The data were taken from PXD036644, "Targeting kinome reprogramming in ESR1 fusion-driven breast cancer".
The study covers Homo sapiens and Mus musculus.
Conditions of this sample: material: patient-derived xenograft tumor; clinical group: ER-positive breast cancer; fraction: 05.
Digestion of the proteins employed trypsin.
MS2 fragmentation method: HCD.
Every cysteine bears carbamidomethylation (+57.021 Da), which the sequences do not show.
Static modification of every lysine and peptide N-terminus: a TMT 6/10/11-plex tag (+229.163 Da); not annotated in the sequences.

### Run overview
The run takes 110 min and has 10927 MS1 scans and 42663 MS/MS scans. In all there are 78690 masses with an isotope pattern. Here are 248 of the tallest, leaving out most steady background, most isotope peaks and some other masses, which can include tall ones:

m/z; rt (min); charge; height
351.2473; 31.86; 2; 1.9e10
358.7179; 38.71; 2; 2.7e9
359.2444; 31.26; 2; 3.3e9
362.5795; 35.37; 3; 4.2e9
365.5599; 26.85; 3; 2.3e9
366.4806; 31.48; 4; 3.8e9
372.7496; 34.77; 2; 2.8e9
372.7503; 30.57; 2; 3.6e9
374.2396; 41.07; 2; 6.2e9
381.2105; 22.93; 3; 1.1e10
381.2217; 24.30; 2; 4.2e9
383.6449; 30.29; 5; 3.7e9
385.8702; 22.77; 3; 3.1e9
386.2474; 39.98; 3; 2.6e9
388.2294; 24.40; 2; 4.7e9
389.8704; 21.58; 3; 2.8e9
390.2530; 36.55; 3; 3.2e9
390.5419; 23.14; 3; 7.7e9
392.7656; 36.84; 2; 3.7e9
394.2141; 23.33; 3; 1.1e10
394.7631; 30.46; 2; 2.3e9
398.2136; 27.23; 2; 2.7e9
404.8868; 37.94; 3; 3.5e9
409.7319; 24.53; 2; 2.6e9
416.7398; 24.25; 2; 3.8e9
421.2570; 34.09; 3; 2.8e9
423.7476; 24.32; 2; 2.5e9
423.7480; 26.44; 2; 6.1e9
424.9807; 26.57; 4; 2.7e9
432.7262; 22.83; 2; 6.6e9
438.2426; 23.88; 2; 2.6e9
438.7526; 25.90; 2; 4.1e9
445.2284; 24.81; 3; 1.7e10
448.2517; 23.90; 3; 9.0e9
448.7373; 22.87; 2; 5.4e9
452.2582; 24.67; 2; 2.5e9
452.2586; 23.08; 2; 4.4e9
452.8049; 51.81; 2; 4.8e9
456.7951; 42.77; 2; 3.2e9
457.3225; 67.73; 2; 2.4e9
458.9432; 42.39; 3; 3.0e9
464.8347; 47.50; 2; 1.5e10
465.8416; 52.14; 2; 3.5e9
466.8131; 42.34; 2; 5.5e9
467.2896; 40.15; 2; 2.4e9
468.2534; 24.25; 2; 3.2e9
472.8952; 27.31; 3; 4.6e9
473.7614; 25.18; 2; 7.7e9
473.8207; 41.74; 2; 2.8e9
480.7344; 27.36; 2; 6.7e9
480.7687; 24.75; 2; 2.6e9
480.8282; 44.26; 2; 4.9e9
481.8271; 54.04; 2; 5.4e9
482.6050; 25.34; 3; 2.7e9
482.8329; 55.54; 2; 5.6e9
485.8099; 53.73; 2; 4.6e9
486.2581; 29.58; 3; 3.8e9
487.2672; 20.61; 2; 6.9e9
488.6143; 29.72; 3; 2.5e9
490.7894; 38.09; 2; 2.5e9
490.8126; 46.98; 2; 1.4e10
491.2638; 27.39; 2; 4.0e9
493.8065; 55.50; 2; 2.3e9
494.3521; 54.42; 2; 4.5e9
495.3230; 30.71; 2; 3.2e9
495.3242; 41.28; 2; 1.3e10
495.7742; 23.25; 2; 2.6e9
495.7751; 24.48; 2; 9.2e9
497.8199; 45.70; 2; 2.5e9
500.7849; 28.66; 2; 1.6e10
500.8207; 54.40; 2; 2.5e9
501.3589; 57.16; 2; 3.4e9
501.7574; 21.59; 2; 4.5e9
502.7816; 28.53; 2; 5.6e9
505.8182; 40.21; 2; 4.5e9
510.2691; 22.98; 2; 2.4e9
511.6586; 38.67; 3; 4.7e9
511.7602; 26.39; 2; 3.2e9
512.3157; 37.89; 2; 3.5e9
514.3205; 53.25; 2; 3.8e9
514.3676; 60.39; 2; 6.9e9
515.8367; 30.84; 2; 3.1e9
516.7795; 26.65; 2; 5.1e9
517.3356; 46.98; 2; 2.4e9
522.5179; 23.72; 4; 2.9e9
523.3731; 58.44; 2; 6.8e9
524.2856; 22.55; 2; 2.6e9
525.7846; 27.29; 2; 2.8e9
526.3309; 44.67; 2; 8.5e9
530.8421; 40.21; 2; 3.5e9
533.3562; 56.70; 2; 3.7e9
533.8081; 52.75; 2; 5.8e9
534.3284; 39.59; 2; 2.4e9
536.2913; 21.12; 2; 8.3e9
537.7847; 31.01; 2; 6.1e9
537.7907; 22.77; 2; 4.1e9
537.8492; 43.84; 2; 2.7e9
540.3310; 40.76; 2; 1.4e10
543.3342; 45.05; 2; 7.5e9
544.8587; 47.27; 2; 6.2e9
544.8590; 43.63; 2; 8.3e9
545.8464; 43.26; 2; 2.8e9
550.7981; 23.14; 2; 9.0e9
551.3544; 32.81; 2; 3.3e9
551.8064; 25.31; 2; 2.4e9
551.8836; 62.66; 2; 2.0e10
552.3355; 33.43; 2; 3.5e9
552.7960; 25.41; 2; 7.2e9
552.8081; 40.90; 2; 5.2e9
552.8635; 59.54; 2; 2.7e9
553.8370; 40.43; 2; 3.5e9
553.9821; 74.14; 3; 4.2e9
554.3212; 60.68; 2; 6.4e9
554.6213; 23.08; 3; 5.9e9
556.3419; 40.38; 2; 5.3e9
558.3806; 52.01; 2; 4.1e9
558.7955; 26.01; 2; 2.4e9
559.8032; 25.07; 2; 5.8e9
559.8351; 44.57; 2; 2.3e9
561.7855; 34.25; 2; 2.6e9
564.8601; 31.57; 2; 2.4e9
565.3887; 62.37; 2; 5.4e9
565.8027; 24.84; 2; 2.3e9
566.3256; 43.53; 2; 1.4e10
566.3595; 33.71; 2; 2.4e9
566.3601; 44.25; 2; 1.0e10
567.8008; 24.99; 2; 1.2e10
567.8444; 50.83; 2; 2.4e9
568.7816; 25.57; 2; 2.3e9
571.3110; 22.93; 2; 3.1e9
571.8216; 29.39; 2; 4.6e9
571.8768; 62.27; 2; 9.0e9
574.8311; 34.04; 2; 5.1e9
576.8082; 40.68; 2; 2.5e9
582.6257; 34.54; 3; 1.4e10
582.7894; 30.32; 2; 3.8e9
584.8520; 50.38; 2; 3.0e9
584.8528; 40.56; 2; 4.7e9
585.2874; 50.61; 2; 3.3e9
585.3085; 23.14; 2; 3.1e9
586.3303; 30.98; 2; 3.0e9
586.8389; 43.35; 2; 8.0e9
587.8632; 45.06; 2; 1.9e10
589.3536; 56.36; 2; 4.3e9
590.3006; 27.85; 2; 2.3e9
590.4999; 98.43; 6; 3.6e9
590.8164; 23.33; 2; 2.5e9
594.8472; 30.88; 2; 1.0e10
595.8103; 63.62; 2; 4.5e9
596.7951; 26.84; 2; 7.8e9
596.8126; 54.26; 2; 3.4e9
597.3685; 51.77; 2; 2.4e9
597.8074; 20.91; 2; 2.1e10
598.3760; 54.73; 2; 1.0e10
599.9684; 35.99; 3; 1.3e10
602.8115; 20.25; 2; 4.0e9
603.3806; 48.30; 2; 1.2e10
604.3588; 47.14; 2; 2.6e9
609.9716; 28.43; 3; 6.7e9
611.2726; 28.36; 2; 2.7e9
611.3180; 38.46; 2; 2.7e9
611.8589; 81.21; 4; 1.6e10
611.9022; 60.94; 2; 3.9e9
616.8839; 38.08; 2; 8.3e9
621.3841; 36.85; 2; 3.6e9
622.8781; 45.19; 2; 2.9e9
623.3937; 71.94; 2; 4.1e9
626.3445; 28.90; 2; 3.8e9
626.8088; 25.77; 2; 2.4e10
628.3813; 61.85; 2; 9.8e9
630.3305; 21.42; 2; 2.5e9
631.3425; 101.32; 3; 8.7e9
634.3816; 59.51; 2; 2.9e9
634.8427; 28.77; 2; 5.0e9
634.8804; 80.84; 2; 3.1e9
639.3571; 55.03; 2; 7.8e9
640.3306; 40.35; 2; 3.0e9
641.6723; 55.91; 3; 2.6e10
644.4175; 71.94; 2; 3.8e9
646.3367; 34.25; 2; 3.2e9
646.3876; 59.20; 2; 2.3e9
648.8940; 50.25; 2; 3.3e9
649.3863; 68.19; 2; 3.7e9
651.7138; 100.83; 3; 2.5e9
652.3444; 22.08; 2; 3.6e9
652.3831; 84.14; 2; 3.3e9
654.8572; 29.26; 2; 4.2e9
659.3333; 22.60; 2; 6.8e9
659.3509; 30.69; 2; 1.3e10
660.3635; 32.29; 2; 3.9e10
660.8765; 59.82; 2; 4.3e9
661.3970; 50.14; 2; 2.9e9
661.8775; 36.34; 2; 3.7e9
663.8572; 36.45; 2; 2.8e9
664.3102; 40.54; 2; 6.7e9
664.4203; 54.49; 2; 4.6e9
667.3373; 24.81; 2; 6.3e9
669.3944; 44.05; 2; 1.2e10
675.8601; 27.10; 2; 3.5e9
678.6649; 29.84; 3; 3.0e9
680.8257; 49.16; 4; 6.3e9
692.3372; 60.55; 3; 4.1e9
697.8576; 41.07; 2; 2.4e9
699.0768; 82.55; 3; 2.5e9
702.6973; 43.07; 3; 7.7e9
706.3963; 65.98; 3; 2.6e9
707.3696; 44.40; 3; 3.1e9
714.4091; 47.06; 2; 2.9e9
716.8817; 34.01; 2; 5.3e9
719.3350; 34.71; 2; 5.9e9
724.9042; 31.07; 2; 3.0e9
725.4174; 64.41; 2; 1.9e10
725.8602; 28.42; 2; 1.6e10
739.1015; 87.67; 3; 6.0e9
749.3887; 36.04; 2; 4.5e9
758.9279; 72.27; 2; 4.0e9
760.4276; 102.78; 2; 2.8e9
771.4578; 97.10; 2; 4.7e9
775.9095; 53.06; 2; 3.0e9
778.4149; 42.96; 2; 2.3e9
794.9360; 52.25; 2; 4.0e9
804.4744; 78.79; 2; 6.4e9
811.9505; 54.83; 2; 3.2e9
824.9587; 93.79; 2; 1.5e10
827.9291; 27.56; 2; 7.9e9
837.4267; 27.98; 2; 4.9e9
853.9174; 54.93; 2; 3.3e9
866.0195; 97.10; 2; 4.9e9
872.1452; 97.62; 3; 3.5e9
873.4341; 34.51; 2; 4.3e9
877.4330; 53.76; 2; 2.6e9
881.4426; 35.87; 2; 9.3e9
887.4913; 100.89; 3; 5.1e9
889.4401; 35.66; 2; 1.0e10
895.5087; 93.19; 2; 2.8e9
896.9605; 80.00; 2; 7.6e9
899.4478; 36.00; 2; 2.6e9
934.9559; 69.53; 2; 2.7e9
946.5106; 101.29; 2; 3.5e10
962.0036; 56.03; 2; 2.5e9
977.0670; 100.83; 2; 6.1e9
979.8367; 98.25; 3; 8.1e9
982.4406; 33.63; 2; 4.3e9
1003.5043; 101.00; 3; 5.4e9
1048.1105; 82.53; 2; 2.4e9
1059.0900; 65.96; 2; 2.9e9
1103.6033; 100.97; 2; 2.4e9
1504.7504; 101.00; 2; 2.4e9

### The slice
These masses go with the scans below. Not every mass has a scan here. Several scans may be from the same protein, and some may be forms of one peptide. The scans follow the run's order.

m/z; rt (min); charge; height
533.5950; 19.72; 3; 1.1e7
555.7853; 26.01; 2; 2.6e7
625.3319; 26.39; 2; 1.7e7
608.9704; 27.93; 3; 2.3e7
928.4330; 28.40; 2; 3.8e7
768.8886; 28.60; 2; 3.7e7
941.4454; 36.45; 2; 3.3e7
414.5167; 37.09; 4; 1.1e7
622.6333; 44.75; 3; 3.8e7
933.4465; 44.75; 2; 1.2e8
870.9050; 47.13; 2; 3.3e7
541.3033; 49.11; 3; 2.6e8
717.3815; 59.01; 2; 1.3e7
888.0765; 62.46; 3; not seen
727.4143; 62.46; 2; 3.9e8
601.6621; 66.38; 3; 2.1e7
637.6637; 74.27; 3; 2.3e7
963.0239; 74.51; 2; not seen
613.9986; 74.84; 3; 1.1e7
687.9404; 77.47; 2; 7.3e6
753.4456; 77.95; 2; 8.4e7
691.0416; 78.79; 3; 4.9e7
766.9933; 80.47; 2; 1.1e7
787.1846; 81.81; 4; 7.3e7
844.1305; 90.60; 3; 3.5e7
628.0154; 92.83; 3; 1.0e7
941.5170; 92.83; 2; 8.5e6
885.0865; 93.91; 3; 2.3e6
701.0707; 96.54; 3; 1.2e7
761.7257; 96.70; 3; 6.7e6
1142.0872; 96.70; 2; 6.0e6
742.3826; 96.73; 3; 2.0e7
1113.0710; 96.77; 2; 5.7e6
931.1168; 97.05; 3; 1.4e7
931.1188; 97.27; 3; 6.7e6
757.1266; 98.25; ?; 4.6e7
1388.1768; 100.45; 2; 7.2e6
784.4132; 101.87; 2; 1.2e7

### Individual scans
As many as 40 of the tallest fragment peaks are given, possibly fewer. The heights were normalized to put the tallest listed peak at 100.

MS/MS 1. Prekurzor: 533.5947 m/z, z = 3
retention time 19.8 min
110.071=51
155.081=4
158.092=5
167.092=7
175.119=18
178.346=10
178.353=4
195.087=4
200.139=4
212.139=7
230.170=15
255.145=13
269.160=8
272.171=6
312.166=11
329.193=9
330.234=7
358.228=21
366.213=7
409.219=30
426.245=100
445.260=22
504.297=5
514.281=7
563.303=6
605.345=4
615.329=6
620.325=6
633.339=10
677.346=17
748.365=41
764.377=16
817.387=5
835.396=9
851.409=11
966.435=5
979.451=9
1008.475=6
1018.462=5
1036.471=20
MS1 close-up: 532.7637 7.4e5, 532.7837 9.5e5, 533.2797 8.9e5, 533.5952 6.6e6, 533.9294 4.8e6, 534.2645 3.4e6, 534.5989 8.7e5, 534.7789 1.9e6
Candidate peptides:
* QSSTDSSGGHPGPR [99%]
Protein: WW domain-containing transcription regulator protein 1 (WWTR1, Q9GZV5)
Fragment matches: H immonium 110.071, PG internal 155.081, y1-NH3 158.092, GH-CO internal 167.092, y1 175.119, GH internal 195.087, tag ion 230.170, y2-NH3 255.145, y2 272.171, y3-NH3 312.166, y3 329.193, a1 330.234, b1 358.228, y4-NH3 409.219, y4 426.245, b2 445.260, a3 504.297, b3-H2O 514.281, y5 563.303, a4 605.345, b4-H2O 615.329, y6 620.325, b4 633.339, y7 677.346, b5 748.365, y8 764.377, b6-H2O 817.387, b6 835.396, y9 851.409, y10 966.435, b8 979.451, a9 1008.475, b9-H2O 1018.462, b9 1036.471

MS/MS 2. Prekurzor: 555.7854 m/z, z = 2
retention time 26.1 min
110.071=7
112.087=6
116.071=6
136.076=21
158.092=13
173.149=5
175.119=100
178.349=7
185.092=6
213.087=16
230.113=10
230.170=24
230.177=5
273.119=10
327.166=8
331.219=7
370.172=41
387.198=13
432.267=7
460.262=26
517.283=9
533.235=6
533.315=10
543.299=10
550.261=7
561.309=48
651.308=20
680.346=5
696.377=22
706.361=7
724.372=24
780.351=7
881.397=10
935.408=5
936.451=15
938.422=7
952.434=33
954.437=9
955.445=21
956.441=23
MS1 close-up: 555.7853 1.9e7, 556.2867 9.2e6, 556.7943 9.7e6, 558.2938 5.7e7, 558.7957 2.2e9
Candidate peptides:
* TETYPDR [99%]
Protein: Protein unc-13 homolog D (UNC13D, Q70J99)
Fragment matches: R-NH3 immonium 112.087, Y immonium 136.076, y1-NH3 158.092, y1 175.119, PD-CO internal 185.092, PD internal 213.087, tag ion 230.170, y2-NH3 273.119, b1 331.219, y3-NH3 370.172, y3 387.198, a2 432.267, b2 460.262, y4-NH3 533.235, a3 533.315, b3-H2O 543.299, y4 550.261, b3 561.309, y5 651.308, a4 696.377, b4-H2O 706.361, b4 724.372, y6 780.351, b6 936.451

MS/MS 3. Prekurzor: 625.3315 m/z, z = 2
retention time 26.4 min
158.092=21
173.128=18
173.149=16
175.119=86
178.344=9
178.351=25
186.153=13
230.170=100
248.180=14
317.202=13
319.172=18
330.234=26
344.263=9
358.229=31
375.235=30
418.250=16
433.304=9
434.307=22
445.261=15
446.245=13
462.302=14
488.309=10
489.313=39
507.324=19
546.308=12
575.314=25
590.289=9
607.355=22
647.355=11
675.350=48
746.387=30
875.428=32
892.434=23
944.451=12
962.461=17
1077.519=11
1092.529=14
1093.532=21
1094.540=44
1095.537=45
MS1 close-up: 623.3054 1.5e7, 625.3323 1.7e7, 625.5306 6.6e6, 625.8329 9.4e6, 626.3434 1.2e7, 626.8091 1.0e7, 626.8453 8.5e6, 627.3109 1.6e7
Candidate peptides:
* QSTEAESIR [99%]
Protein: Capping protein-inhibiting regulator of actin dynamics (CRACD, Q6ZU35)
Fragment matches: y1-NH3 158.092, y1 175.119, tag ion 230.170, a1 330.234, b1 358.229, y3 375.235, b2 445.261, b3 546.308, y5 575.314, a4 647.355, b4 675.350, b5 746.387, b6 875.428, y8 892.434, b7-H2O 944.451, b7 962.461

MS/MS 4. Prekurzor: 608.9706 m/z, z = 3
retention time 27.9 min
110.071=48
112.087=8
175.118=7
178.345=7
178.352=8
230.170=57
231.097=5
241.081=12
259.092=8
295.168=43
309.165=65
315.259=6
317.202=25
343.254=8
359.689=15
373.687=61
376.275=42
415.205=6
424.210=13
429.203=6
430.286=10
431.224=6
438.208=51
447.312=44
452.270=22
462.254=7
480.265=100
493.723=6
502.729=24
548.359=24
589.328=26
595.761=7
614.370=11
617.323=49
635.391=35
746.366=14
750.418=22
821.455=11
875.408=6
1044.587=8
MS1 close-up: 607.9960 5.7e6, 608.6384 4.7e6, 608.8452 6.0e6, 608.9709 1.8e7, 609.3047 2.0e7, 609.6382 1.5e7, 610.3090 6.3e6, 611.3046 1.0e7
Candidate peptides:
* SYHEEEADSTAK [99%]
Protein: Cell cycle checkpoint control protein RAD9A (RAD9A, Q99638)
Fragment matches: H immonium 110.071, tag ion 230.170, EE-CO internal 231.097, EE-H2O internal 241.081, EE internal 259.092, b3++ 309.165, b1 317.202, b4++ 373.687, y1 376.275, b5-H2O++ 429.203, y2-NH3 430.286, b5++ 438.208, y2 447.312, a2 452.270, b2-H2O 462.254, b2 480.265, b6-H2O++ 493.723, b6++ 502.729, y3 548.359, a3 589.328, b8++ 595.761, b3 617.323, y4 635.391, b4 746.366, y5 750.418, y6 821.455, b5 875.408

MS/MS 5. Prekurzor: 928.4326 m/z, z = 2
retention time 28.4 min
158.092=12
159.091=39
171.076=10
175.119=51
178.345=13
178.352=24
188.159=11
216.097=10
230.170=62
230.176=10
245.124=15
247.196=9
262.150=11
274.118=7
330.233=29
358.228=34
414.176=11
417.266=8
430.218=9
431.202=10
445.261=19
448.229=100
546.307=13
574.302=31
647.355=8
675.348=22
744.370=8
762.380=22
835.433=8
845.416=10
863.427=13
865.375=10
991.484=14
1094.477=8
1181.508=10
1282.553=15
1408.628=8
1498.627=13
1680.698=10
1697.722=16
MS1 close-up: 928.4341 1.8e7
Candidate peptides:
* QSETSTQSQSDWSR [99%]
Protein: Secretion-regulating guanine nucleotide exchange factor (SERGEF, Q9UGK8)
Fragment matches: y1-NH3 158.092, W immonium 159.091, y1 175.119, QS internal 216.097, tag ion 230.170, y2-NH3 245.124, y2 262.150, WS internal 274.118, a1 330.233, b1 358.228, a2 417.266, y3-H2O 430.218, y3-NH3 431.202, b2 445.261, y3 448.229, a3 546.307, b3 574.302, a4 647.355, b4 675.348, b5-H2O 744.370, b5 762.380, a6 835.433, b6-H2O 845.416, b6 863.427, y7 865.375, b7 991.484, y9 1094.477, y10 1181.508, y11 1282.553, b11 1408.628, y13 1498.627

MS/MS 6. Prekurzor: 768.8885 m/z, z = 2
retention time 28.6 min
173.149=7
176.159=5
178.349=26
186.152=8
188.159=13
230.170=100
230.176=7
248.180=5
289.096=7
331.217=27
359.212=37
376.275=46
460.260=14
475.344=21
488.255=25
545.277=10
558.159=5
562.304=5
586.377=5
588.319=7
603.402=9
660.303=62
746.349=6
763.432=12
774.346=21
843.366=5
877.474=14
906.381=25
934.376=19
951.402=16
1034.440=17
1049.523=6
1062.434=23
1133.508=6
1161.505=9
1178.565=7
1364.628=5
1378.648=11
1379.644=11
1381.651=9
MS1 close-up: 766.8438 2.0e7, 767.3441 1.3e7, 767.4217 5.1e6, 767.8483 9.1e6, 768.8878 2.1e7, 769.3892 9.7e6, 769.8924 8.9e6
Candidate peptides:
* EEGDNCQVK [99%]
Protein: Cation-independent mannose-6-phosphate receptor (Igf2r, Q07113, Mus musculus)
Fragment matches: tag ion 230.170, CQ internal 289.096, a1 331.217, b1 359.212, y1 376.275, a2 460.260, y2 475.344, b2 488.255, b3 545.277, y3-NH3 586.377, y3 603.402, b4 660.303, a5 746.349, y4 763.432, b5 774.346, y5 877.474, a6 906.381, b6 934.376, a7 1034.440, y7 1049.523, b7 1062.434, a8 1133.508, b8 1161.505, y8 1178.565

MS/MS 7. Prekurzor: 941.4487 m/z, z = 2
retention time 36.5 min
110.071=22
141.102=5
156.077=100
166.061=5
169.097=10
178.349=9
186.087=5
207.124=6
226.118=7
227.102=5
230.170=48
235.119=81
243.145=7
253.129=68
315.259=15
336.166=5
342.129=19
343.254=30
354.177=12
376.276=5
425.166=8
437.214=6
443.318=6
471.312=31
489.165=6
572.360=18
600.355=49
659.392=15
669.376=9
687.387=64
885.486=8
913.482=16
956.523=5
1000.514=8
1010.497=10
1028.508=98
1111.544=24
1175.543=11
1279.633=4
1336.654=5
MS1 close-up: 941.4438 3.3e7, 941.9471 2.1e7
Candidate peptides:
* LQESPEDM[+15.9949]PAGQTPH [99%]
Protein: DNA replication licensing factor MCM4 (MCM4, P33991)
Fragment matches: H immonium 110.071, PA-CO internal 141.102, y1 156.077, PA internal 169.097, GQ internal 186.087, PAG internal 226.118, PE internal 227.102, tag ion 230.170, y2-H2O 235.119, y2 253.129, a1 315.259, y3-H2O 336.166, PED internal 342.129, b1 343.254, y3 354.177, a2 443.318, b2 471.312, PEDM[+15.9949] internal 489.165, a3 572.360, b3 600.355, a4 659.392, b4-H2O 669.376, b4 687.387, a6 885.486, b6 913.482, a7 1000.514, b7-H2O 1010.497, b7 1028.508, b8-CH4SO 1111.544, b8 1175.543, b10-CH4SO 1279.633, b11-CH4SO 1336.654

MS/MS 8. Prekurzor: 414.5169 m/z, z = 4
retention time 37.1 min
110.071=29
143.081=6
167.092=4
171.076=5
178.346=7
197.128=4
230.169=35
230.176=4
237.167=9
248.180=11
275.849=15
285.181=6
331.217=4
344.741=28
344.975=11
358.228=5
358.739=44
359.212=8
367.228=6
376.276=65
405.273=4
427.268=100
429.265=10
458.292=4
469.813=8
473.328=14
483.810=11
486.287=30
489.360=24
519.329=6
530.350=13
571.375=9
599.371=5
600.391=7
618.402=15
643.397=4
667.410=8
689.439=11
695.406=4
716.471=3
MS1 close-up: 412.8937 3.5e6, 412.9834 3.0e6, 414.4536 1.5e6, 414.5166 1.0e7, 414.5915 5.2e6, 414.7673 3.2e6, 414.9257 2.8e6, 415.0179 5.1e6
Candidate peptides:
* EKHLAEIK [50%]
* EKHLAELK [50%]
Protein: Tumor protein D52 (TPD52, P55327)
Fragment matches (best match): H immonium 110.071, tag ion 230.169, b3+++ 285.181, a1 331.217, b2++ 358.739, b1 359.212, y1 376.276, b3++ 427.268, b4++ 483.810, y2 489.360, b5++ 519.329, y3-H2O 600.391, y3 618.402, y4 689.439, b2 716.471

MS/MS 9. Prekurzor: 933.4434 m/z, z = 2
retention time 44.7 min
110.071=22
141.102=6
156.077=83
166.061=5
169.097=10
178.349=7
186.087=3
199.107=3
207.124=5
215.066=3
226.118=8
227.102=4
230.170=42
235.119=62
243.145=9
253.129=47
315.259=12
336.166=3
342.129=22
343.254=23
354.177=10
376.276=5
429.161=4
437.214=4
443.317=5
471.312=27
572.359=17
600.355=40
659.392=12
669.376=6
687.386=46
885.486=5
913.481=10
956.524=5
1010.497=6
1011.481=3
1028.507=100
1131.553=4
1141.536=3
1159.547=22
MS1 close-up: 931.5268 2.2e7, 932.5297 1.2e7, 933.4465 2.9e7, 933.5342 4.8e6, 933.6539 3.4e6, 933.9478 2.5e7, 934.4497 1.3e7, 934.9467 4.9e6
Against scan 7, the neutral mass is about 16.01 Da lighter. The peaks in common include scan 7's b2, b3, b4, b6, b7, y1, y2 and y3. Moved by the same mass: scan 7's b8 to 1159.547.
Candidate peptides:
* LQESPEDMPAGQTPH [99%]
Protein: DNA replication licensing factor MCM4 (MCM4, P33991)
Fragment matches: H immonium 110.071, PA-CO internal 141.102, y1 156.077, PA internal 169.097, GQ internal 186.087, TP internal 199.107, PAG internal 226.118, PE internal 227.102, tag ion 230.170, y2-H2O 235.119, y2 253.129, a1 315.259, y3-H2O 336.166, PED internal 342.129, b1 343.254, y3 354.177, SPED internal 429.161, a2 443.317, b2 471.312, a3 572.359, b3 600.355, a4 659.392, b4-H2O 669.376, b4 687.386, a6 885.486, b6 913.481, b7-H2O 1010.497, b7-NH3 1011.481, b7 1028.507, a8 1131.553, b8-H2O 1141.536, b8 1159.547

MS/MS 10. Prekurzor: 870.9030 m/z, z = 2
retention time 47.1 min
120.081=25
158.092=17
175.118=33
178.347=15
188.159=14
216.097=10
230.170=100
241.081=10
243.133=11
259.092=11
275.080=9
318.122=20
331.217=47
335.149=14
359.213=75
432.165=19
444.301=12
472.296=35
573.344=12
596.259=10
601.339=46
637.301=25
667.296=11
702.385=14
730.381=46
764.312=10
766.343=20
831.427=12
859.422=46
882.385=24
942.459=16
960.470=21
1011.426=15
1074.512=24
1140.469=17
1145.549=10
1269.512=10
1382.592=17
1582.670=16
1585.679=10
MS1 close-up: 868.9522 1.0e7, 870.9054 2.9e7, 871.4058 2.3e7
Candidate peptides:
* ELEEETNAFNCR [99%]
Protein: Septin-8 (Septin8, Q8CHH9, Mus musculus)
Fragment matches: F immonium 120.081, y1-NH3 158.092, y1 175.118, TN internal 216.097, tag ion 230.170, EE-H2O internal 241.081, LE internal 243.133, EE internal 259.092, NC internal 275.080, y2-NH3 318.122, a1 331.217, y2 335.149, b1 359.213, y3-NH3 432.165, a2 444.301, b2 472.296, a3 573.344, y4 596.259, b3 601.339, y5 667.296, a4 702.385, b4 730.381, y6-NH3 764.312, a5 831.427, b5 859.422, y7 882.385, b6-H2O 942.459, b6 960.470, y8 1011.426, b7 1074.512, y9 1140.469, b8 1145.549, y10 1269.512, y11 1382.592

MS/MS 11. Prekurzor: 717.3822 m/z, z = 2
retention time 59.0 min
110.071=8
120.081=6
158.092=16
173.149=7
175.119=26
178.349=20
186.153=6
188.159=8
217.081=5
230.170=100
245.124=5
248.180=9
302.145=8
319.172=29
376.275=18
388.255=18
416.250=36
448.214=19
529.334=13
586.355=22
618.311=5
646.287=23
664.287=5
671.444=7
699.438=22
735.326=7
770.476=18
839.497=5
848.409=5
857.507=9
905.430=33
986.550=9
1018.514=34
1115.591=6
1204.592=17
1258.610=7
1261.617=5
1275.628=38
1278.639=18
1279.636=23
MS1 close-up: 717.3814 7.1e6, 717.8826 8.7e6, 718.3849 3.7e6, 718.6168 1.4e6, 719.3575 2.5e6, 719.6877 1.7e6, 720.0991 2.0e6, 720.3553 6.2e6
Candidate peptides:
* WIGLASEEGSR [99%]
Protein: C-type mannose receptor 2 (Mrc2, Q64449, Mus musculus)
Fragment matches: y1-NH3 158.092, y1 175.119, SE internal 217.081, tag ion 230.170, y2-NH3 245.124, y3-NH3 302.145, y3 319.172, a1 388.255, b1 416.250, y4 448.214, b2 529.334, b3 586.355, y6 664.287, a4 671.444, b4 699.438, y7 735.326, b5 770.476, b6-H2O 839.497, y8 848.409, b6 857.507, y9 905.430, b7 986.550, y10 1018.514, b8 1115.591

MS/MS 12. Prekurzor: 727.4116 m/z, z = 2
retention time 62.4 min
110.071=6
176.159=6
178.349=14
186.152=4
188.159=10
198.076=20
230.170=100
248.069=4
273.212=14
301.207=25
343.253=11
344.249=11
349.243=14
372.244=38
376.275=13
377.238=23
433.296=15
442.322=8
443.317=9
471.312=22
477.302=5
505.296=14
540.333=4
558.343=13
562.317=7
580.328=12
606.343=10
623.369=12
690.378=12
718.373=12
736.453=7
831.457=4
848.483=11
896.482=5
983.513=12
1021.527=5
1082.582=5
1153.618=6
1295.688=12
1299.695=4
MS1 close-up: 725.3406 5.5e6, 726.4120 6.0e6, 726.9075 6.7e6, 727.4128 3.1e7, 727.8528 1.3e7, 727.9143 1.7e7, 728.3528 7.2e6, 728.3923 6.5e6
Candidate peptides:
* LQSDLEYK [30%]
Protein: Nebulin-related-anchoring protein (Nrap, Q80XB4, Mus musculus), if the peptide is right
Fragment matches: tag ion 230.170, b1 343.253, y1 376.275, a2 443.317, b2 471.312, b3-H2O 540.333, b3 558.343, y5 896.482, y6 983.513

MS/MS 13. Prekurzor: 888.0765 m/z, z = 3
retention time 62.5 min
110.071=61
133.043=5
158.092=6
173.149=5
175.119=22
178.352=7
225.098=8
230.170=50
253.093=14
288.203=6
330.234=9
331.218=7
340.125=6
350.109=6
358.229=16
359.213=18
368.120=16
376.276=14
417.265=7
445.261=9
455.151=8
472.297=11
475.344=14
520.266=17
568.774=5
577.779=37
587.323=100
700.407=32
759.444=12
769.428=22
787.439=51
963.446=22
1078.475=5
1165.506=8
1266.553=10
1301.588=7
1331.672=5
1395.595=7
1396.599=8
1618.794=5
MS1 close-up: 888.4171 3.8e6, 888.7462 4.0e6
Candidate peptides:
* ELDLSHDDIETSDCCNLQLR [99%]
Protein: CD180 antigen (Cd180, Q62192, Mus musculus)
Fragment matches: H immonium 110.071, C(cam) immonium 133.043, y1-NH3 158.092, y1 175.119, SH internal 225.098, tag ion 230.170, HD internal 253.093, y2 288.203, a1 331.218, SHD internal 340.125, b1 359.213, HDD internal 368.120, SHDD internal 455.151, b2 472.297, b7++ 520.266, b8-H2O++ 568.774, b8++ 577.779, b3 587.323, b4 700.407, a5 759.444, b5-H2O 769.428, b5 787.439, y7 963.446, y8 1078.475, y9 1165.506, y10 1266.553, y11 1395.595, y11 isotope 1396.599

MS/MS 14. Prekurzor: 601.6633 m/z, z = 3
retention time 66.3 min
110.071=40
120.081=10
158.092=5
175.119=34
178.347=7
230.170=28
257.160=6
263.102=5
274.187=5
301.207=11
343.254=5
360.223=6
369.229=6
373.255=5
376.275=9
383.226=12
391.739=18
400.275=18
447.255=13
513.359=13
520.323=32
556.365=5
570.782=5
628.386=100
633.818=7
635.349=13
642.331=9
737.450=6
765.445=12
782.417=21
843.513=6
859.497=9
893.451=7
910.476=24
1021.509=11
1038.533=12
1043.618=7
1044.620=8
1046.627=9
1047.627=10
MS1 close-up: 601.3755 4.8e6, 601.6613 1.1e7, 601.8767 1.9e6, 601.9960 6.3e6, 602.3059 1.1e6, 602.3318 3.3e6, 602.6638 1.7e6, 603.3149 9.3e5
Candidate peptides:
* AVLDHQQFDFVVR [99%]
Protein: Myotubularin-related protein 5 (SBF1, O95248)
Fragment matches: H immonium 110.071, F immonium 120.081, y1-NH3 158.092, y1 175.119, tag ion 230.170, y2-NH3 257.160, FD internal 263.102, y2 274.187, b1 301.207, y3 373.255, b5++ 383.226, b2 400.275, b6++ 447.255, b3 513.359, y4 520.323, b4 628.386, b9-NH3++ 633.818, y5 635.349, b9++ 642.331, a5 737.450, b5 765.445, y6 782.417, y7-NH3 893.451, y7 910.476, y8-NH3 1021.509, y8 1038.533

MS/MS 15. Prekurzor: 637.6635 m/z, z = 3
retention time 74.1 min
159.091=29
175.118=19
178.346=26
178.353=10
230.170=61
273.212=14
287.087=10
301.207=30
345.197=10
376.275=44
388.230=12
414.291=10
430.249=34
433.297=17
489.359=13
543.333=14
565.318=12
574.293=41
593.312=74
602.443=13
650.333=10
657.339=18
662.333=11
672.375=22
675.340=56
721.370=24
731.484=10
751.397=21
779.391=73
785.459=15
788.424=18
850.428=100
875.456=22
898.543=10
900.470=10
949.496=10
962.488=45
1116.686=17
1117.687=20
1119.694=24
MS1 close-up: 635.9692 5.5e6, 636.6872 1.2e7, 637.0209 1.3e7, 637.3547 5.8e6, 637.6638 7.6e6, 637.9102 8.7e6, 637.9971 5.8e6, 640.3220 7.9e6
Candidate peptides:
* AEYWAVSSLTGENVR [99%]
Protein: Ras-related protein Rab-34 (RAB34, Q9BZG1)
Fragment matches: W immonium 159.091, y1 175.118, tag ion 230.170, a1 273.212, b1 301.207, y3 388.230, b2 430.249, a3 565.318, y5 574.293, b3 593.312, y6 675.340, a4 751.397, b4 779.391, y7 788.424, b5 850.428, y8 875.456, b6 949.496, y9 962.488

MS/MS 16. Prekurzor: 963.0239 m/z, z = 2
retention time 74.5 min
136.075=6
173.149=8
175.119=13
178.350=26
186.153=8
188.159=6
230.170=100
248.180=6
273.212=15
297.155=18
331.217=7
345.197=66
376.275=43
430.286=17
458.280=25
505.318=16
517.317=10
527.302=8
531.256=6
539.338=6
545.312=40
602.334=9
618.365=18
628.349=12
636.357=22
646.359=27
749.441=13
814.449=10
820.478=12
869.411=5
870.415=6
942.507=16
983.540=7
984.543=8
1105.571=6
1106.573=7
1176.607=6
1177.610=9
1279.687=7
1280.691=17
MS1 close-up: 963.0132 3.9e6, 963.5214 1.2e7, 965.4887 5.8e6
Candidate peptides:
* DLSTPAQYALMEK [99%]
Protein: Ras-related protein Rab-34 (RAB34, Q9BZG1)
Fragment matches: Y immonium 136.075, tag ion 230.170, PAQ internal 297.155, b1 345.197, y1 376.275, a2 430.286, b2 458.280, y2 505.318, a3 517.317, b3-H2O 527.302, PAQYA internal 531.256, b3 545.312, a4 618.365, b4-H2O 628.349, y3 636.357, b4 646.359, y4 749.441, b6 814.449, y5 820.478, b7 942.507, y6 983.540, y6 isotope 984.543, b8 1105.571, b8 isotope 1106.573, b9 1176.607, y9 1279.687

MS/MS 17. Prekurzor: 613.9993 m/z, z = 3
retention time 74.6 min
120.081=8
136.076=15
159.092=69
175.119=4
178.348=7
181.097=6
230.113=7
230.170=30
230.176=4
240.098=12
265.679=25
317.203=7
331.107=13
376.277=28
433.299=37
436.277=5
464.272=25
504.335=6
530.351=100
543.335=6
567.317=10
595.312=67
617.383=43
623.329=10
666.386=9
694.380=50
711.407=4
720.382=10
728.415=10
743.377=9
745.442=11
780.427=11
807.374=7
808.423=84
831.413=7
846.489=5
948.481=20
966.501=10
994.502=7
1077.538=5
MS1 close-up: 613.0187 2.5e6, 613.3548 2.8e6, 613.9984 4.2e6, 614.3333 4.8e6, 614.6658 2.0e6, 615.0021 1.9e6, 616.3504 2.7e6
Candidate peptides:
* SFMVNWTQSPGK [99%]
Protein: Collagen alpha-1(XIV) chain (Col14a1, Q80X19, Mus musculus)
Fragment matches: F immonium 120.081, W immonium 159.092, TQ internal 230.113, tag ion 230.170, y3++ 265.679, b1 317.203, y1 376.277, y2 433.299, a2 436.277, b2 464.272, y3 530.351, a3 567.317, b3 595.312, y4 617.383, a4 666.386, b4 694.380, y5-NH3 728.415, y5 745.442, a5 780.427, b5 808.423, y6 846.489, b6 994.502, b7-H2O 1077.538

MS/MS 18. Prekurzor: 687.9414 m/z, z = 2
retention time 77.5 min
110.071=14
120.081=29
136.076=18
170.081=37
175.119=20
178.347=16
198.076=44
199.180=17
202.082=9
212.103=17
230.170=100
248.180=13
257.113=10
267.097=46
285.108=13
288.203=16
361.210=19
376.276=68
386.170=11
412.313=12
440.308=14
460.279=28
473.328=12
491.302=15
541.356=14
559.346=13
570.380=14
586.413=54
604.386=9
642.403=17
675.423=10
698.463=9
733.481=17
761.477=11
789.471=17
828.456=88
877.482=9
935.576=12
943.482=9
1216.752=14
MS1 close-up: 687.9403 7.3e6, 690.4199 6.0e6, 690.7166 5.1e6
Candidate peptides:
* PITTFPLK [98%]
Protein: Collagen alpha-1(XIV) chain (Col14a1, Q80X19, Mus musculus)
Fragment matches: F immonium 120.081, tag ion 230.170, y1 376.276, a2 412.313, b2 440.308, b3 541.356, y3 586.413, b4 642.403, y4 733.481, a5 761.477, b5 789.471, y6 935.576

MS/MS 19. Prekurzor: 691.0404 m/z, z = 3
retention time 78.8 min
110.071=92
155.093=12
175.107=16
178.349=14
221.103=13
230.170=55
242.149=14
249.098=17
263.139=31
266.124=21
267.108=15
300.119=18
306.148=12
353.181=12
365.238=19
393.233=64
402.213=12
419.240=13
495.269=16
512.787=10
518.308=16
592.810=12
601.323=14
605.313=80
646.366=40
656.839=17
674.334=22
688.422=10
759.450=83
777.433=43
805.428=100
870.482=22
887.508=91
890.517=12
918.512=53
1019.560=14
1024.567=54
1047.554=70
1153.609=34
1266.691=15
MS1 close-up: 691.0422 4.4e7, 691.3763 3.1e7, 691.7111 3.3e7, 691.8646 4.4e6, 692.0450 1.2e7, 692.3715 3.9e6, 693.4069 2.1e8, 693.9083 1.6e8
Candidate peptides:
* YPDSILEHQIQVRPF [99%]
Protein: DNA replication licensing factor MCM4 (MCM4, P33991)
Fragment matches: H immonium 110.071, tag ion 230.170, QI internal 242.149, EH-H2O internal 249.098, y2 263.139, HQ internal 266.124, EH internal 267.108, PDS internal 300.119, a1 365.238, b1 393.233, y3-NH3 402.213, y3 419.240, y8++ 512.787, y4 518.308, b8++ 592.810, b3 605.313, y5 646.366, b9++ 656.839, b4-H2O 674.334, y6 759.450, a5 777.433, b5 805.428, y7-NH3 870.482, y7 887.508, a6 890.517, b6 918.512, a7 1019.560, y8 1024.567, b7 1047.554, y9 1153.609, y10 1266.691

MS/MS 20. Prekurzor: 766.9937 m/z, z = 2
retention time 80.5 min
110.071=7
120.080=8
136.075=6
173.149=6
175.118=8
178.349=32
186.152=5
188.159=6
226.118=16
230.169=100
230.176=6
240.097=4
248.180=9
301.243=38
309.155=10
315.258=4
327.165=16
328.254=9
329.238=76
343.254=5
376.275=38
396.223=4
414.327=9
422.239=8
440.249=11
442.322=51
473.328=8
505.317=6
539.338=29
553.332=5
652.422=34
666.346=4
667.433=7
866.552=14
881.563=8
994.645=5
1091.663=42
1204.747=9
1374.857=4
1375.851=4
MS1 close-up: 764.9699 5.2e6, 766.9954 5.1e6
Candidate peptides:
* VLPQTILYK [99%]
Protein: E3 ubiquitin-protein ligase RNF216 (RNF216, Q9NWF9)
Fragment matches: Y immonium 136.075, PQ internal 226.118, tag ion 230.169, a1 301.243, PQT-H2O internal 309.155, PQT internal 327.165, b1 329.238, y1 376.275, a2 414.327, LPQT internal 440.249, b2 442.322, y2 539.338, PQTIL internal 553.332, y3 652.422, b4 667.433, y5 866.552, b6 881.563, b7 994.645, y7 1091.663, y8 1204.747

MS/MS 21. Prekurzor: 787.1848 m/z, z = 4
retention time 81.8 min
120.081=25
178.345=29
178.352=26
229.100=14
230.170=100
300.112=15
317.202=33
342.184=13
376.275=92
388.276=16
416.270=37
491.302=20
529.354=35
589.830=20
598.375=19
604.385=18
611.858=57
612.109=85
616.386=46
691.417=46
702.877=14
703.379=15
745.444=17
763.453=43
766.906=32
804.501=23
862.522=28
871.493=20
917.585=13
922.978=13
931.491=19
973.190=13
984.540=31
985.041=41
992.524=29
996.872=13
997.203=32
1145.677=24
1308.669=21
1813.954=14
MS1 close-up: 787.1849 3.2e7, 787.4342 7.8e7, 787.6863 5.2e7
Candidate peptides:
* SVISFVCRPEAGPTNRPMLISLDK [99%]
Protein: Cation-independent mannose-6-phosphate receptor (Igf2r, Q07113, Mus musculus)
Fragment matches: F immonium 120.081, PM internal 229.100, tag ion 230.170, b1 317.202, PML internal 342.184, y1 376.275, a2 388.276, b2 416.270, y2 491.302, b3 529.354, b8++ 589.830, b4-H2O 598.375, y3 604.385, b4 616.386, y4 691.417, b10++ 702.877, b10++ isotope 703.379, b5-H2O 745.444, b5 763.453, b12++ 766.906, y5 804.501, b6 862.522, y14++ 871.493, y6 917.585, b15++ 922.978, y16++ 984.540, y16++ isotope 985.041, b16-NH3++ 992.524, y8 1145.677

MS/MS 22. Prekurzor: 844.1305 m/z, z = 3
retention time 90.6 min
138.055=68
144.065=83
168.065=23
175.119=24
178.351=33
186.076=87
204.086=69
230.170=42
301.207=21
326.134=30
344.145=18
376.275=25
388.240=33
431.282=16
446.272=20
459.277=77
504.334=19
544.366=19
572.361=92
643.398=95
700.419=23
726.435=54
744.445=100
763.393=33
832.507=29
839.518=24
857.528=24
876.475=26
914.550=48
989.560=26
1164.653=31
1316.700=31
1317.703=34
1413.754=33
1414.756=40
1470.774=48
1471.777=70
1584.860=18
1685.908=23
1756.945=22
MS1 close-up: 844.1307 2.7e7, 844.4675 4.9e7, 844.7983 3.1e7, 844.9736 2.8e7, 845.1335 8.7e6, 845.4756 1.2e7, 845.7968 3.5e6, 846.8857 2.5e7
Candidate peptides: no reliable match

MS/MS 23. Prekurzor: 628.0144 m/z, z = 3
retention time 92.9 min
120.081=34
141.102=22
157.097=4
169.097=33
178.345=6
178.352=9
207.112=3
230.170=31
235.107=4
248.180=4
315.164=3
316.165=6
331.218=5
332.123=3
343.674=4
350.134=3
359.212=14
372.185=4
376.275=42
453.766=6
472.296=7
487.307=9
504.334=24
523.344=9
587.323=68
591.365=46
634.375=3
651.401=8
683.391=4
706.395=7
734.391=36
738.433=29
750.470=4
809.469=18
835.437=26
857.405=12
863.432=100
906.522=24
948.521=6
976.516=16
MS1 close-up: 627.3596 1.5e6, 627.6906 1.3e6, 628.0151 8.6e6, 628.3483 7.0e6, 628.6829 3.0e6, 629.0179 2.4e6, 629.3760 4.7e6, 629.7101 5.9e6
Candidate peptides:
* ELDFEIPAFSQK [99%]
Protein: Zinc finger protein ZPR1 (ZPR1, O75312)
Fragment matches: F immonium 120.081, PA-CO internal 141.102, PA internal 169.097, FS-CO internal 207.112, tag ion 230.170, FS internal 235.107, PAF internal 316.165, a1 331.218, b1 359.212, y1 376.275, y6++ 453.766, b2 472.296, y2-NH3 487.307, y2 504.334, b3 587.323, y3 591.365, a4 706.395, b4 734.391, y4 738.433, y5 809.469, a5 835.437, b5 863.432, y6 906.522, a6 948.521, b6 976.516

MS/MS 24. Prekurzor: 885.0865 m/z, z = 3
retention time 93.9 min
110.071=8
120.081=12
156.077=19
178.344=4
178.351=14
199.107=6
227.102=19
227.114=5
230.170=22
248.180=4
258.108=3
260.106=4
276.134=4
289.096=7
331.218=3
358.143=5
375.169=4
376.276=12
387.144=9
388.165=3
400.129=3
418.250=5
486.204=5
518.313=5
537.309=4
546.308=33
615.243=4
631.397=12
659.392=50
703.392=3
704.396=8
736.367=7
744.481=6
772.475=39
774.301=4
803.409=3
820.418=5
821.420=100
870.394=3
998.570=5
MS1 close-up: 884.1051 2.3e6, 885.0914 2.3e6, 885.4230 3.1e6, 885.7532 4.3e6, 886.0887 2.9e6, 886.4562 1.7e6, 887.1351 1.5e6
Candidate peptides:
* TSQLIPEMQEAFFQCQVCAH [99%]
Protein: DNA replication licensing factor MCM4 (MCM4, P33991)
Fragment matches: H immonium 110.071, F immonium 120.081, y1 156.077, PE-CO internal 199.107, PE internal 227.102, y2 227.114, tag ion 230.170, QE internal 258.108, MQ internal 260.106, FQ internal 276.134, QC internal 289.096, b1 331.218, PEM internal 358.143, y3 387.144, CQV internal 388.165, b2 418.250, PEMQ internal 486.204, a3 518.313, b3 546.308, PEMQE internal 615.243, a4 631.397, b4 659.392, a5 744.481, b5 772.475, y6 774.301, b7 998.570

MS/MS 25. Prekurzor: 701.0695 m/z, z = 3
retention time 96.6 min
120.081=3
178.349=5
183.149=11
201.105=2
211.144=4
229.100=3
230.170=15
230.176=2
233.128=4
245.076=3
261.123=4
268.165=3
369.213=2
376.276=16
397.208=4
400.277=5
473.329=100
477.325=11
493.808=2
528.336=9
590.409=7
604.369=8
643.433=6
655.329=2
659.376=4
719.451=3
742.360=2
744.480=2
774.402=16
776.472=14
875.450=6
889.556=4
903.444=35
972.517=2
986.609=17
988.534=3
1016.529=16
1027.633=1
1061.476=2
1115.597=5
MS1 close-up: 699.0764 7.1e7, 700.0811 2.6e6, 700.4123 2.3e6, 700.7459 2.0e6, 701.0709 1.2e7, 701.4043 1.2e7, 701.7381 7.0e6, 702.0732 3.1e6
Candidate peptides:
* AVQMDELVPLGELTK [99%]
Protein: Protein unc-13 homolog D (UNC13D, Q70J99)
Fragment matches: PL-CO internal 183.149, PL internal 211.144, tag ion 230.170, DE internal 245.076, PLG internal 268.165, y1 376.276, PLGE internal 397.208, b2 400.277, y2 477.325, y7++ 493.808, b3 528.336, y3 590.409, b4 659.376, y4 719.451, b5 774.402, y5 776.472, a6 875.450, y6 889.556, b6 903.444, y7 986.609, a7 988.534, b7 1016.529, b8 1115.597

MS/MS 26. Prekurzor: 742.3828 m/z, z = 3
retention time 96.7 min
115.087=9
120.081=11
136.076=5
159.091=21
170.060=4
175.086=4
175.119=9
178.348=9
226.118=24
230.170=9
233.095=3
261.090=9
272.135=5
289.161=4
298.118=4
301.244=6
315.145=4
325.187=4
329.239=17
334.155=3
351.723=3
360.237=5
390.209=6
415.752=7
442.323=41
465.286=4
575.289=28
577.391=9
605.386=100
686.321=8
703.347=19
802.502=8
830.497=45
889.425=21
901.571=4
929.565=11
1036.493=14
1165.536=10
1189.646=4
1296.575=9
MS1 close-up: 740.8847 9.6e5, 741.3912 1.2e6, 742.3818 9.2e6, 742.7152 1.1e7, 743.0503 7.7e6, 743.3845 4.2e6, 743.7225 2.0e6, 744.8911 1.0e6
Candidate peptides:
* VLYPQVMEFWQGQTNR [99%]
Protein: Pyridoxine-5'-phosphate oxidase (PNPO, Q9NVS9)
Fragment matches: F immonium 120.081, Y immonium 136.076, W immonium 159.091, y1 175.119, PQ internal 226.118, tag ion 230.170, ME-CO internal 233.095, ME internal 261.090, y2-NH3 272.135, y2 289.161, a1 301.244, WQ internal 315.145, PQV internal 325.187, b1 329.239, FW internal 334.155, y3 390.209, b2 442.323, y5 575.289, a3 577.391, b3 605.386, y6-NH3 686.321, y6 703.347, a5 802.502, b5 830.497, y7 889.425, a6 901.571, b6 929.565, y8 1036.493, y9 1165.536, b8 1189.646, y10 1296.575

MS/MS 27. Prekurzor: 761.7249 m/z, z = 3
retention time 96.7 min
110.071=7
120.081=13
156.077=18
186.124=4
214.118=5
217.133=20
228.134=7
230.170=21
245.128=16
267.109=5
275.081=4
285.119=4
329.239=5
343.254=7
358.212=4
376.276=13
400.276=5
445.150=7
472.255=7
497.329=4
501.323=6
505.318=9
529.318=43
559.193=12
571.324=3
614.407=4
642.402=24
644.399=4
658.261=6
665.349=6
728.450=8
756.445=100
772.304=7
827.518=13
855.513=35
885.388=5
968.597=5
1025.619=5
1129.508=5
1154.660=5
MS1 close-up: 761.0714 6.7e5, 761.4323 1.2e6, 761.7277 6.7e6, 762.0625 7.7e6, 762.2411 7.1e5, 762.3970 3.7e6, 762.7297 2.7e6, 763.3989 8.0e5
Candidate peptides:
* LGEINVIGEPFLNVNCEH [99%]
Protein: DNA replication licensing factor MCM4 (MCM4, P33991)
Fragment matches: H immonium 110.071, F immonium 120.081, y1 156.077, NV-CO internal 186.124, NV internal 214.118, PF-CO internal 217.133, IN internal 228.134, tag ion 230.170, PF internal 245.128, y2-H2O 267.109, NC internal 275.081, y2 285.119, b1 343.254, PFL internal 358.212, b2 400.276, y3 445.150, PFLN internal 472.255, a3 501.323, b3 529.318, y4 559.193, PFLNV internal 571.324, a4 614.407, b4 642.402, y5 658.261, a5 728.450, b5 756.445, y6 772.304, a6 827.518, b6 855.513, y7 885.388, b7 968.597, b8 1025.619, y9 1129.508, b9 1154.660

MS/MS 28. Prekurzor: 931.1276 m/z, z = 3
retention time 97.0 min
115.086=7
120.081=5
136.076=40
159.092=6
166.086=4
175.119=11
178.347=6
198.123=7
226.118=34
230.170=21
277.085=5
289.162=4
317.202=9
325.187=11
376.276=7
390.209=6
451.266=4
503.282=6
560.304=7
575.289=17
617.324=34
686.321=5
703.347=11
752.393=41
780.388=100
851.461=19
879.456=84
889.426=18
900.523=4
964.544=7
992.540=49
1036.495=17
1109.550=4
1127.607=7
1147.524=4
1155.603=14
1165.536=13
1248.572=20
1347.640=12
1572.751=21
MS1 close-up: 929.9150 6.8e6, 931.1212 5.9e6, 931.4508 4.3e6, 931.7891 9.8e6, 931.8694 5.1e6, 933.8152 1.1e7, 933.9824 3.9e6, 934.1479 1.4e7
Relative to scan 26, the neutral mass is about 566.23 Da heavier. The peaks in common include that scan's y1, y2, y3, y5, y6, y7, y8 and y9.
Candidate peptides:
* SWGGYVLYPQVM[+15.9949]EFWQGQTNR [90%]
Protein: Pyridoxine-5'-phosphate oxidase (PNPO, Q9NVS9)
Fragment matches: F immonium 120.081, Y immonium 136.076, W immonium 159.092, y1 175.119, PQ-CO internal 198.123, PQ internal 226.118, tag ion 230.170, M[+15.9949]E internal 277.085, y2 289.162, b1 317.202, PQV internal 325.187, y3 390.209, b2 503.282, b3 560.304, y5 575.289, b4 617.324, y6-NH3 686.321, y6 703.347, a5 752.393, b5 780.388, a6 851.461, b6 879.456, y7 889.426, a7 964.544, b7 992.540, y8 1036.495, a8 1127.607, y9-H2O 1147.524, b8 1155.603, y9 1165.536, y10-CH4SO 1248.572, y11-CH4SO 1347.640, y13-CH4SO 1572.751

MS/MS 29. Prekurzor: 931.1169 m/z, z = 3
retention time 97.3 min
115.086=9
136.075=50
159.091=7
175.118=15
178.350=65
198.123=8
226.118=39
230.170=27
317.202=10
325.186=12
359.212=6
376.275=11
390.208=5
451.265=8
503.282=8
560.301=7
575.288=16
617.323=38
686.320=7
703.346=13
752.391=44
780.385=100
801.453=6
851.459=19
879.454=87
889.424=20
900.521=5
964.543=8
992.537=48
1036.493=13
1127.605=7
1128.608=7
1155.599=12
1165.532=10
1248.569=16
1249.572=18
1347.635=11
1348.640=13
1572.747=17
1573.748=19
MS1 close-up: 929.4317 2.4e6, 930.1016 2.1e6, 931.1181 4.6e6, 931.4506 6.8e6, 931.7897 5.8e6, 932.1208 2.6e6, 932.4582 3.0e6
The same precursor as scan 28 and at about the same time. Shared peaks include that scan's b8, y1, y3, y5, y6, y7, y8 and y9.
Candidate peptides:
* SWGGYVLYPQVM[+15.9949]EFWQGQTNR [99%]
Protein: Pyridoxine-5'-phosphate oxidase (PNPO, Q9NVS9)
Fragment matches: Y immonium 136.075, W immonium 159.091, y1 175.118, PQ-CO internal 198.123, PQ internal 226.118, tag ion 230.170, b1 317.202, PQV internal 325.186, y3 390.208, b2 503.282, b3 560.301, y5 575.288, b4 617.323, y6-NH3 686.320, y6 703.346, a5 752.391, b5 780.385, a6 851.459, b6 879.454, y7 889.424, a7 964.543, b7 992.537, y8 1036.493, a8 1127.605, a8 isotope 1128.608, b8 1155.599, y9 1165.532, y10-CH4SO 1248.569, y10-CH4SO isotope 1249.572, y11-CH4SO 1347.635, y11-CH4SO isotope 1348.640, y13-CH4SO 1572.747, y13-CH4SO isotope 1573.748

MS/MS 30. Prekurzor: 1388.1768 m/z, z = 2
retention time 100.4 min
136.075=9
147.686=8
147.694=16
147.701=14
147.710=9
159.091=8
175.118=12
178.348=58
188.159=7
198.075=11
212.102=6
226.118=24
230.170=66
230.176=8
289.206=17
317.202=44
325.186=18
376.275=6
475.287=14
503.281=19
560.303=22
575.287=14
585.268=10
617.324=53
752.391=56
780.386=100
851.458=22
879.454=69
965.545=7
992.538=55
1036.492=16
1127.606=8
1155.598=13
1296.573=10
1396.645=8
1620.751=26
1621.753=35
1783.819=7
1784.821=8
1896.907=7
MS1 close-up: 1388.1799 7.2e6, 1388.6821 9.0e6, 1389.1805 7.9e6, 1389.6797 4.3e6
Against scan 29, this peptide measures about 15.99 Da lighter. Shared peaks include scan 29's b4, b5, b6, b7, b8, y1, y5 and y8.
Candidate peptides:
* SWGGYVLYPQVMEFWQGQTNR [99%]
Protein: Pyridoxine-5'-phosphate oxidase (PNPO, Q9NVS9)
Fragment matches: Y immonium 136.075, W immonium 159.091, y1 175.118, PQ internal 226.118, tag ion 230.170, a1 289.206, b1 317.202, PQV internal 325.186, a2 475.287, b2 503.281, b3 560.303, y5 575.287, PQVME internal 585.268, b4 617.324, a5 752.391, b5 780.386, a6 851.458, b6 879.454, b7 992.538, y8 1036.492, a8 1127.606, b8 1155.598, y10 1296.573, y13 1620.751, y13 isotope 1621.753, y14 1783.819, y14 isotope 1784.821, y15 1896.907

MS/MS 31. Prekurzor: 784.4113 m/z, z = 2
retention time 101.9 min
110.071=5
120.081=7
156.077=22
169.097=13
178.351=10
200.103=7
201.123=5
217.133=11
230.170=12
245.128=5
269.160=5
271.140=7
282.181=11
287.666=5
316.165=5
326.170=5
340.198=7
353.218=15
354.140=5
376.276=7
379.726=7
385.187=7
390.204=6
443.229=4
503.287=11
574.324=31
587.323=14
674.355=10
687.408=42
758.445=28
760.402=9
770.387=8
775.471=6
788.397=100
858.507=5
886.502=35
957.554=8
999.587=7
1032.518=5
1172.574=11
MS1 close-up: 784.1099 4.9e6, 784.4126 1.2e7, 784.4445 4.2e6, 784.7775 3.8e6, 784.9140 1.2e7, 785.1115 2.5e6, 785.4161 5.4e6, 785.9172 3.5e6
Candidate peptides:
* ELDSNPFASLVF [75%]
Protein: Pyridoxine-5'-phosphate oxidase (PNPO, Q9NVS9), if the peptide is right
Fragment matches: F immonium 120.081, tag ion 230.170, PFA internal 316.165, b3 587.323, b4 674.355, a5 760.402, b5-H2O 770.387, b5 788.397, b7 1032.518, b9-H2O 1172.574

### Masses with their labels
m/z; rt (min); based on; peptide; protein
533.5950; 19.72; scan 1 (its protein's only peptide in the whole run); QSSTDSSGGHPGPR; WWTR1 (rests on one peptide)
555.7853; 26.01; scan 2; TETYPDR; UNC13D
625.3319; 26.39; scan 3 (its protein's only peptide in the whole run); QSTEAESIR; CRACD (rests on one peptide)
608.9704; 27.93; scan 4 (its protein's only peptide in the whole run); SYHEEEADSTAK; RAD9A (rests on one peptide)
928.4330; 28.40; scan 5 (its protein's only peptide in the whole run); QSETSTQSQSDWSR; SERGEF (rests on one peptide)
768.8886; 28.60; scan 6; EEGDNCQVK; Igf2r
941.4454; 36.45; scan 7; LQESPEDM[+15.9949]PAGQTPH; MCM4
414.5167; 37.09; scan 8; EKHLAEIK (I or L uncertain); TPD52
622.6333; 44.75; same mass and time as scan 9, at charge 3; LQESPEDMPAGQTPH; MCM4
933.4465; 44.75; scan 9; LQESPEDMPAGQTPH; MCM4
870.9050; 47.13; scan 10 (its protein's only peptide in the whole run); ELEEETNAFNCR; Septin8 (rests on one peptide)
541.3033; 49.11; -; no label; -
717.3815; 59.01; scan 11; WIGLASEEGSR; Mrc2
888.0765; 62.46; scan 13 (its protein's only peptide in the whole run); ELDLSHDDIETSDCCNLQLR; Cd180 (rests on one peptide)
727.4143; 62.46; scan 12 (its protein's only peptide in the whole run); LQSDLEYK (only a guess); Nrap, if the peptide is right (rests on one peptide)
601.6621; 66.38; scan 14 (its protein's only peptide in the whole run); AVLDHQQFDFVVR; SBF1 (rests on one peptide)
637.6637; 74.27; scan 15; AEYWAVSSLTGENVR; RAB34
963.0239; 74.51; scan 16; DLSTPAQYALMEK; RAB34
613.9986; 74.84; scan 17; SFMVNWTQSPGK; Col14a1
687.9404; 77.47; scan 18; PITTFPLK; Col14a1
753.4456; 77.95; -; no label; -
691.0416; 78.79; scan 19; YPDSILEHQIQVRPF; MCM4
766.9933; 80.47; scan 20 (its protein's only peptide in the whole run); VLPQTILYK; RNF216 (rests on one peptide)
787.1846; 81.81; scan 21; SVISFVCRPEAGPTNRPMLISLDK; Igf2r
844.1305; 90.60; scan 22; no label; -
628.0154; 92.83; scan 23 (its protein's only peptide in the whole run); ELDFEIPAFSQK; ZPR1 (rests on one peptide)
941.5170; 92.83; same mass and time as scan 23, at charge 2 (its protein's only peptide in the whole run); ELDFEIPAFSQK; ZPR1 (rests on one peptide)
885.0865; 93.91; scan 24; TSQLIPEMQEAFFQCQVCAH; MCM4
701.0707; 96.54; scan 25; AVQMDELVPLGELTK; UNC13D
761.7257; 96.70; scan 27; LGEINVIGEPFLNVNCEH; MCM4
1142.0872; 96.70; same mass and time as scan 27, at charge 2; LGEINVIGEPFLNVNCEH; MCM4
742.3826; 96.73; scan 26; VLYPQVMEFWQGQTNR; PNPO
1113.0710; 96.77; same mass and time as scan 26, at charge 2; VLYPQVMEFWQGQTNR; PNPO
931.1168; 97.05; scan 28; SWGGYVLYPQVM[+15.9949]EFWQGQTNR; PNPO
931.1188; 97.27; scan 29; SWGGYVLYPQVM[+15.9949]EFWQGQTNR; PNPO
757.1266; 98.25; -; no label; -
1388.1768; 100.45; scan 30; SWGGYVLYPQVMEFWQGQTNR; PNPO
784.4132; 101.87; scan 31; ELDSNPFASLVF (uncertain); PNPO, if the peptide is right

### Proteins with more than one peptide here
- Scans 2 and 25: 2 peptides of Protein unc-13 homolog D (UNC13D, Q70J99). These scans cover residues 267-273 and 611-625 of its 1090 residues.
- Scans 6 and 21: 2 peptides of Cation-independent mannose-6-phosphate receptor (Igf2r, Q07113, Mus musculus). These scans cover residues 1215-1223 and 1601-1624 of its 2483 residues.
- Scans 7, 9, 19, 24 and 27: 4 peptides of DNA replication licensing factor MCM4 (MCM4, P33991). These scans cover residues 197-214, 249-263, 292-311 and 354-368 of its 863 residues.
- Scans 15 and 16: 2 peptides of Ras-related protein Rab-34 (RAB34, Q9BZG1). These scans cover residues 169-181 and 192-206 of its 259 residues.
- Scans 17 and 18: 2 peptides of Collagen alpha-1(XIV) chain (Col14a1, Q80X19, Mus musculus). These scans cover residues 369-380 and 585-592 of its 1797 residues.
- Scans 26, 28, 29 and 30: 2 peptides of Pyridoxine-5'-phosphate oxidase (PNPO, Q9NVS9). These scans cover residues 205-225 of its 261 residues. Scan 31 may belong here too.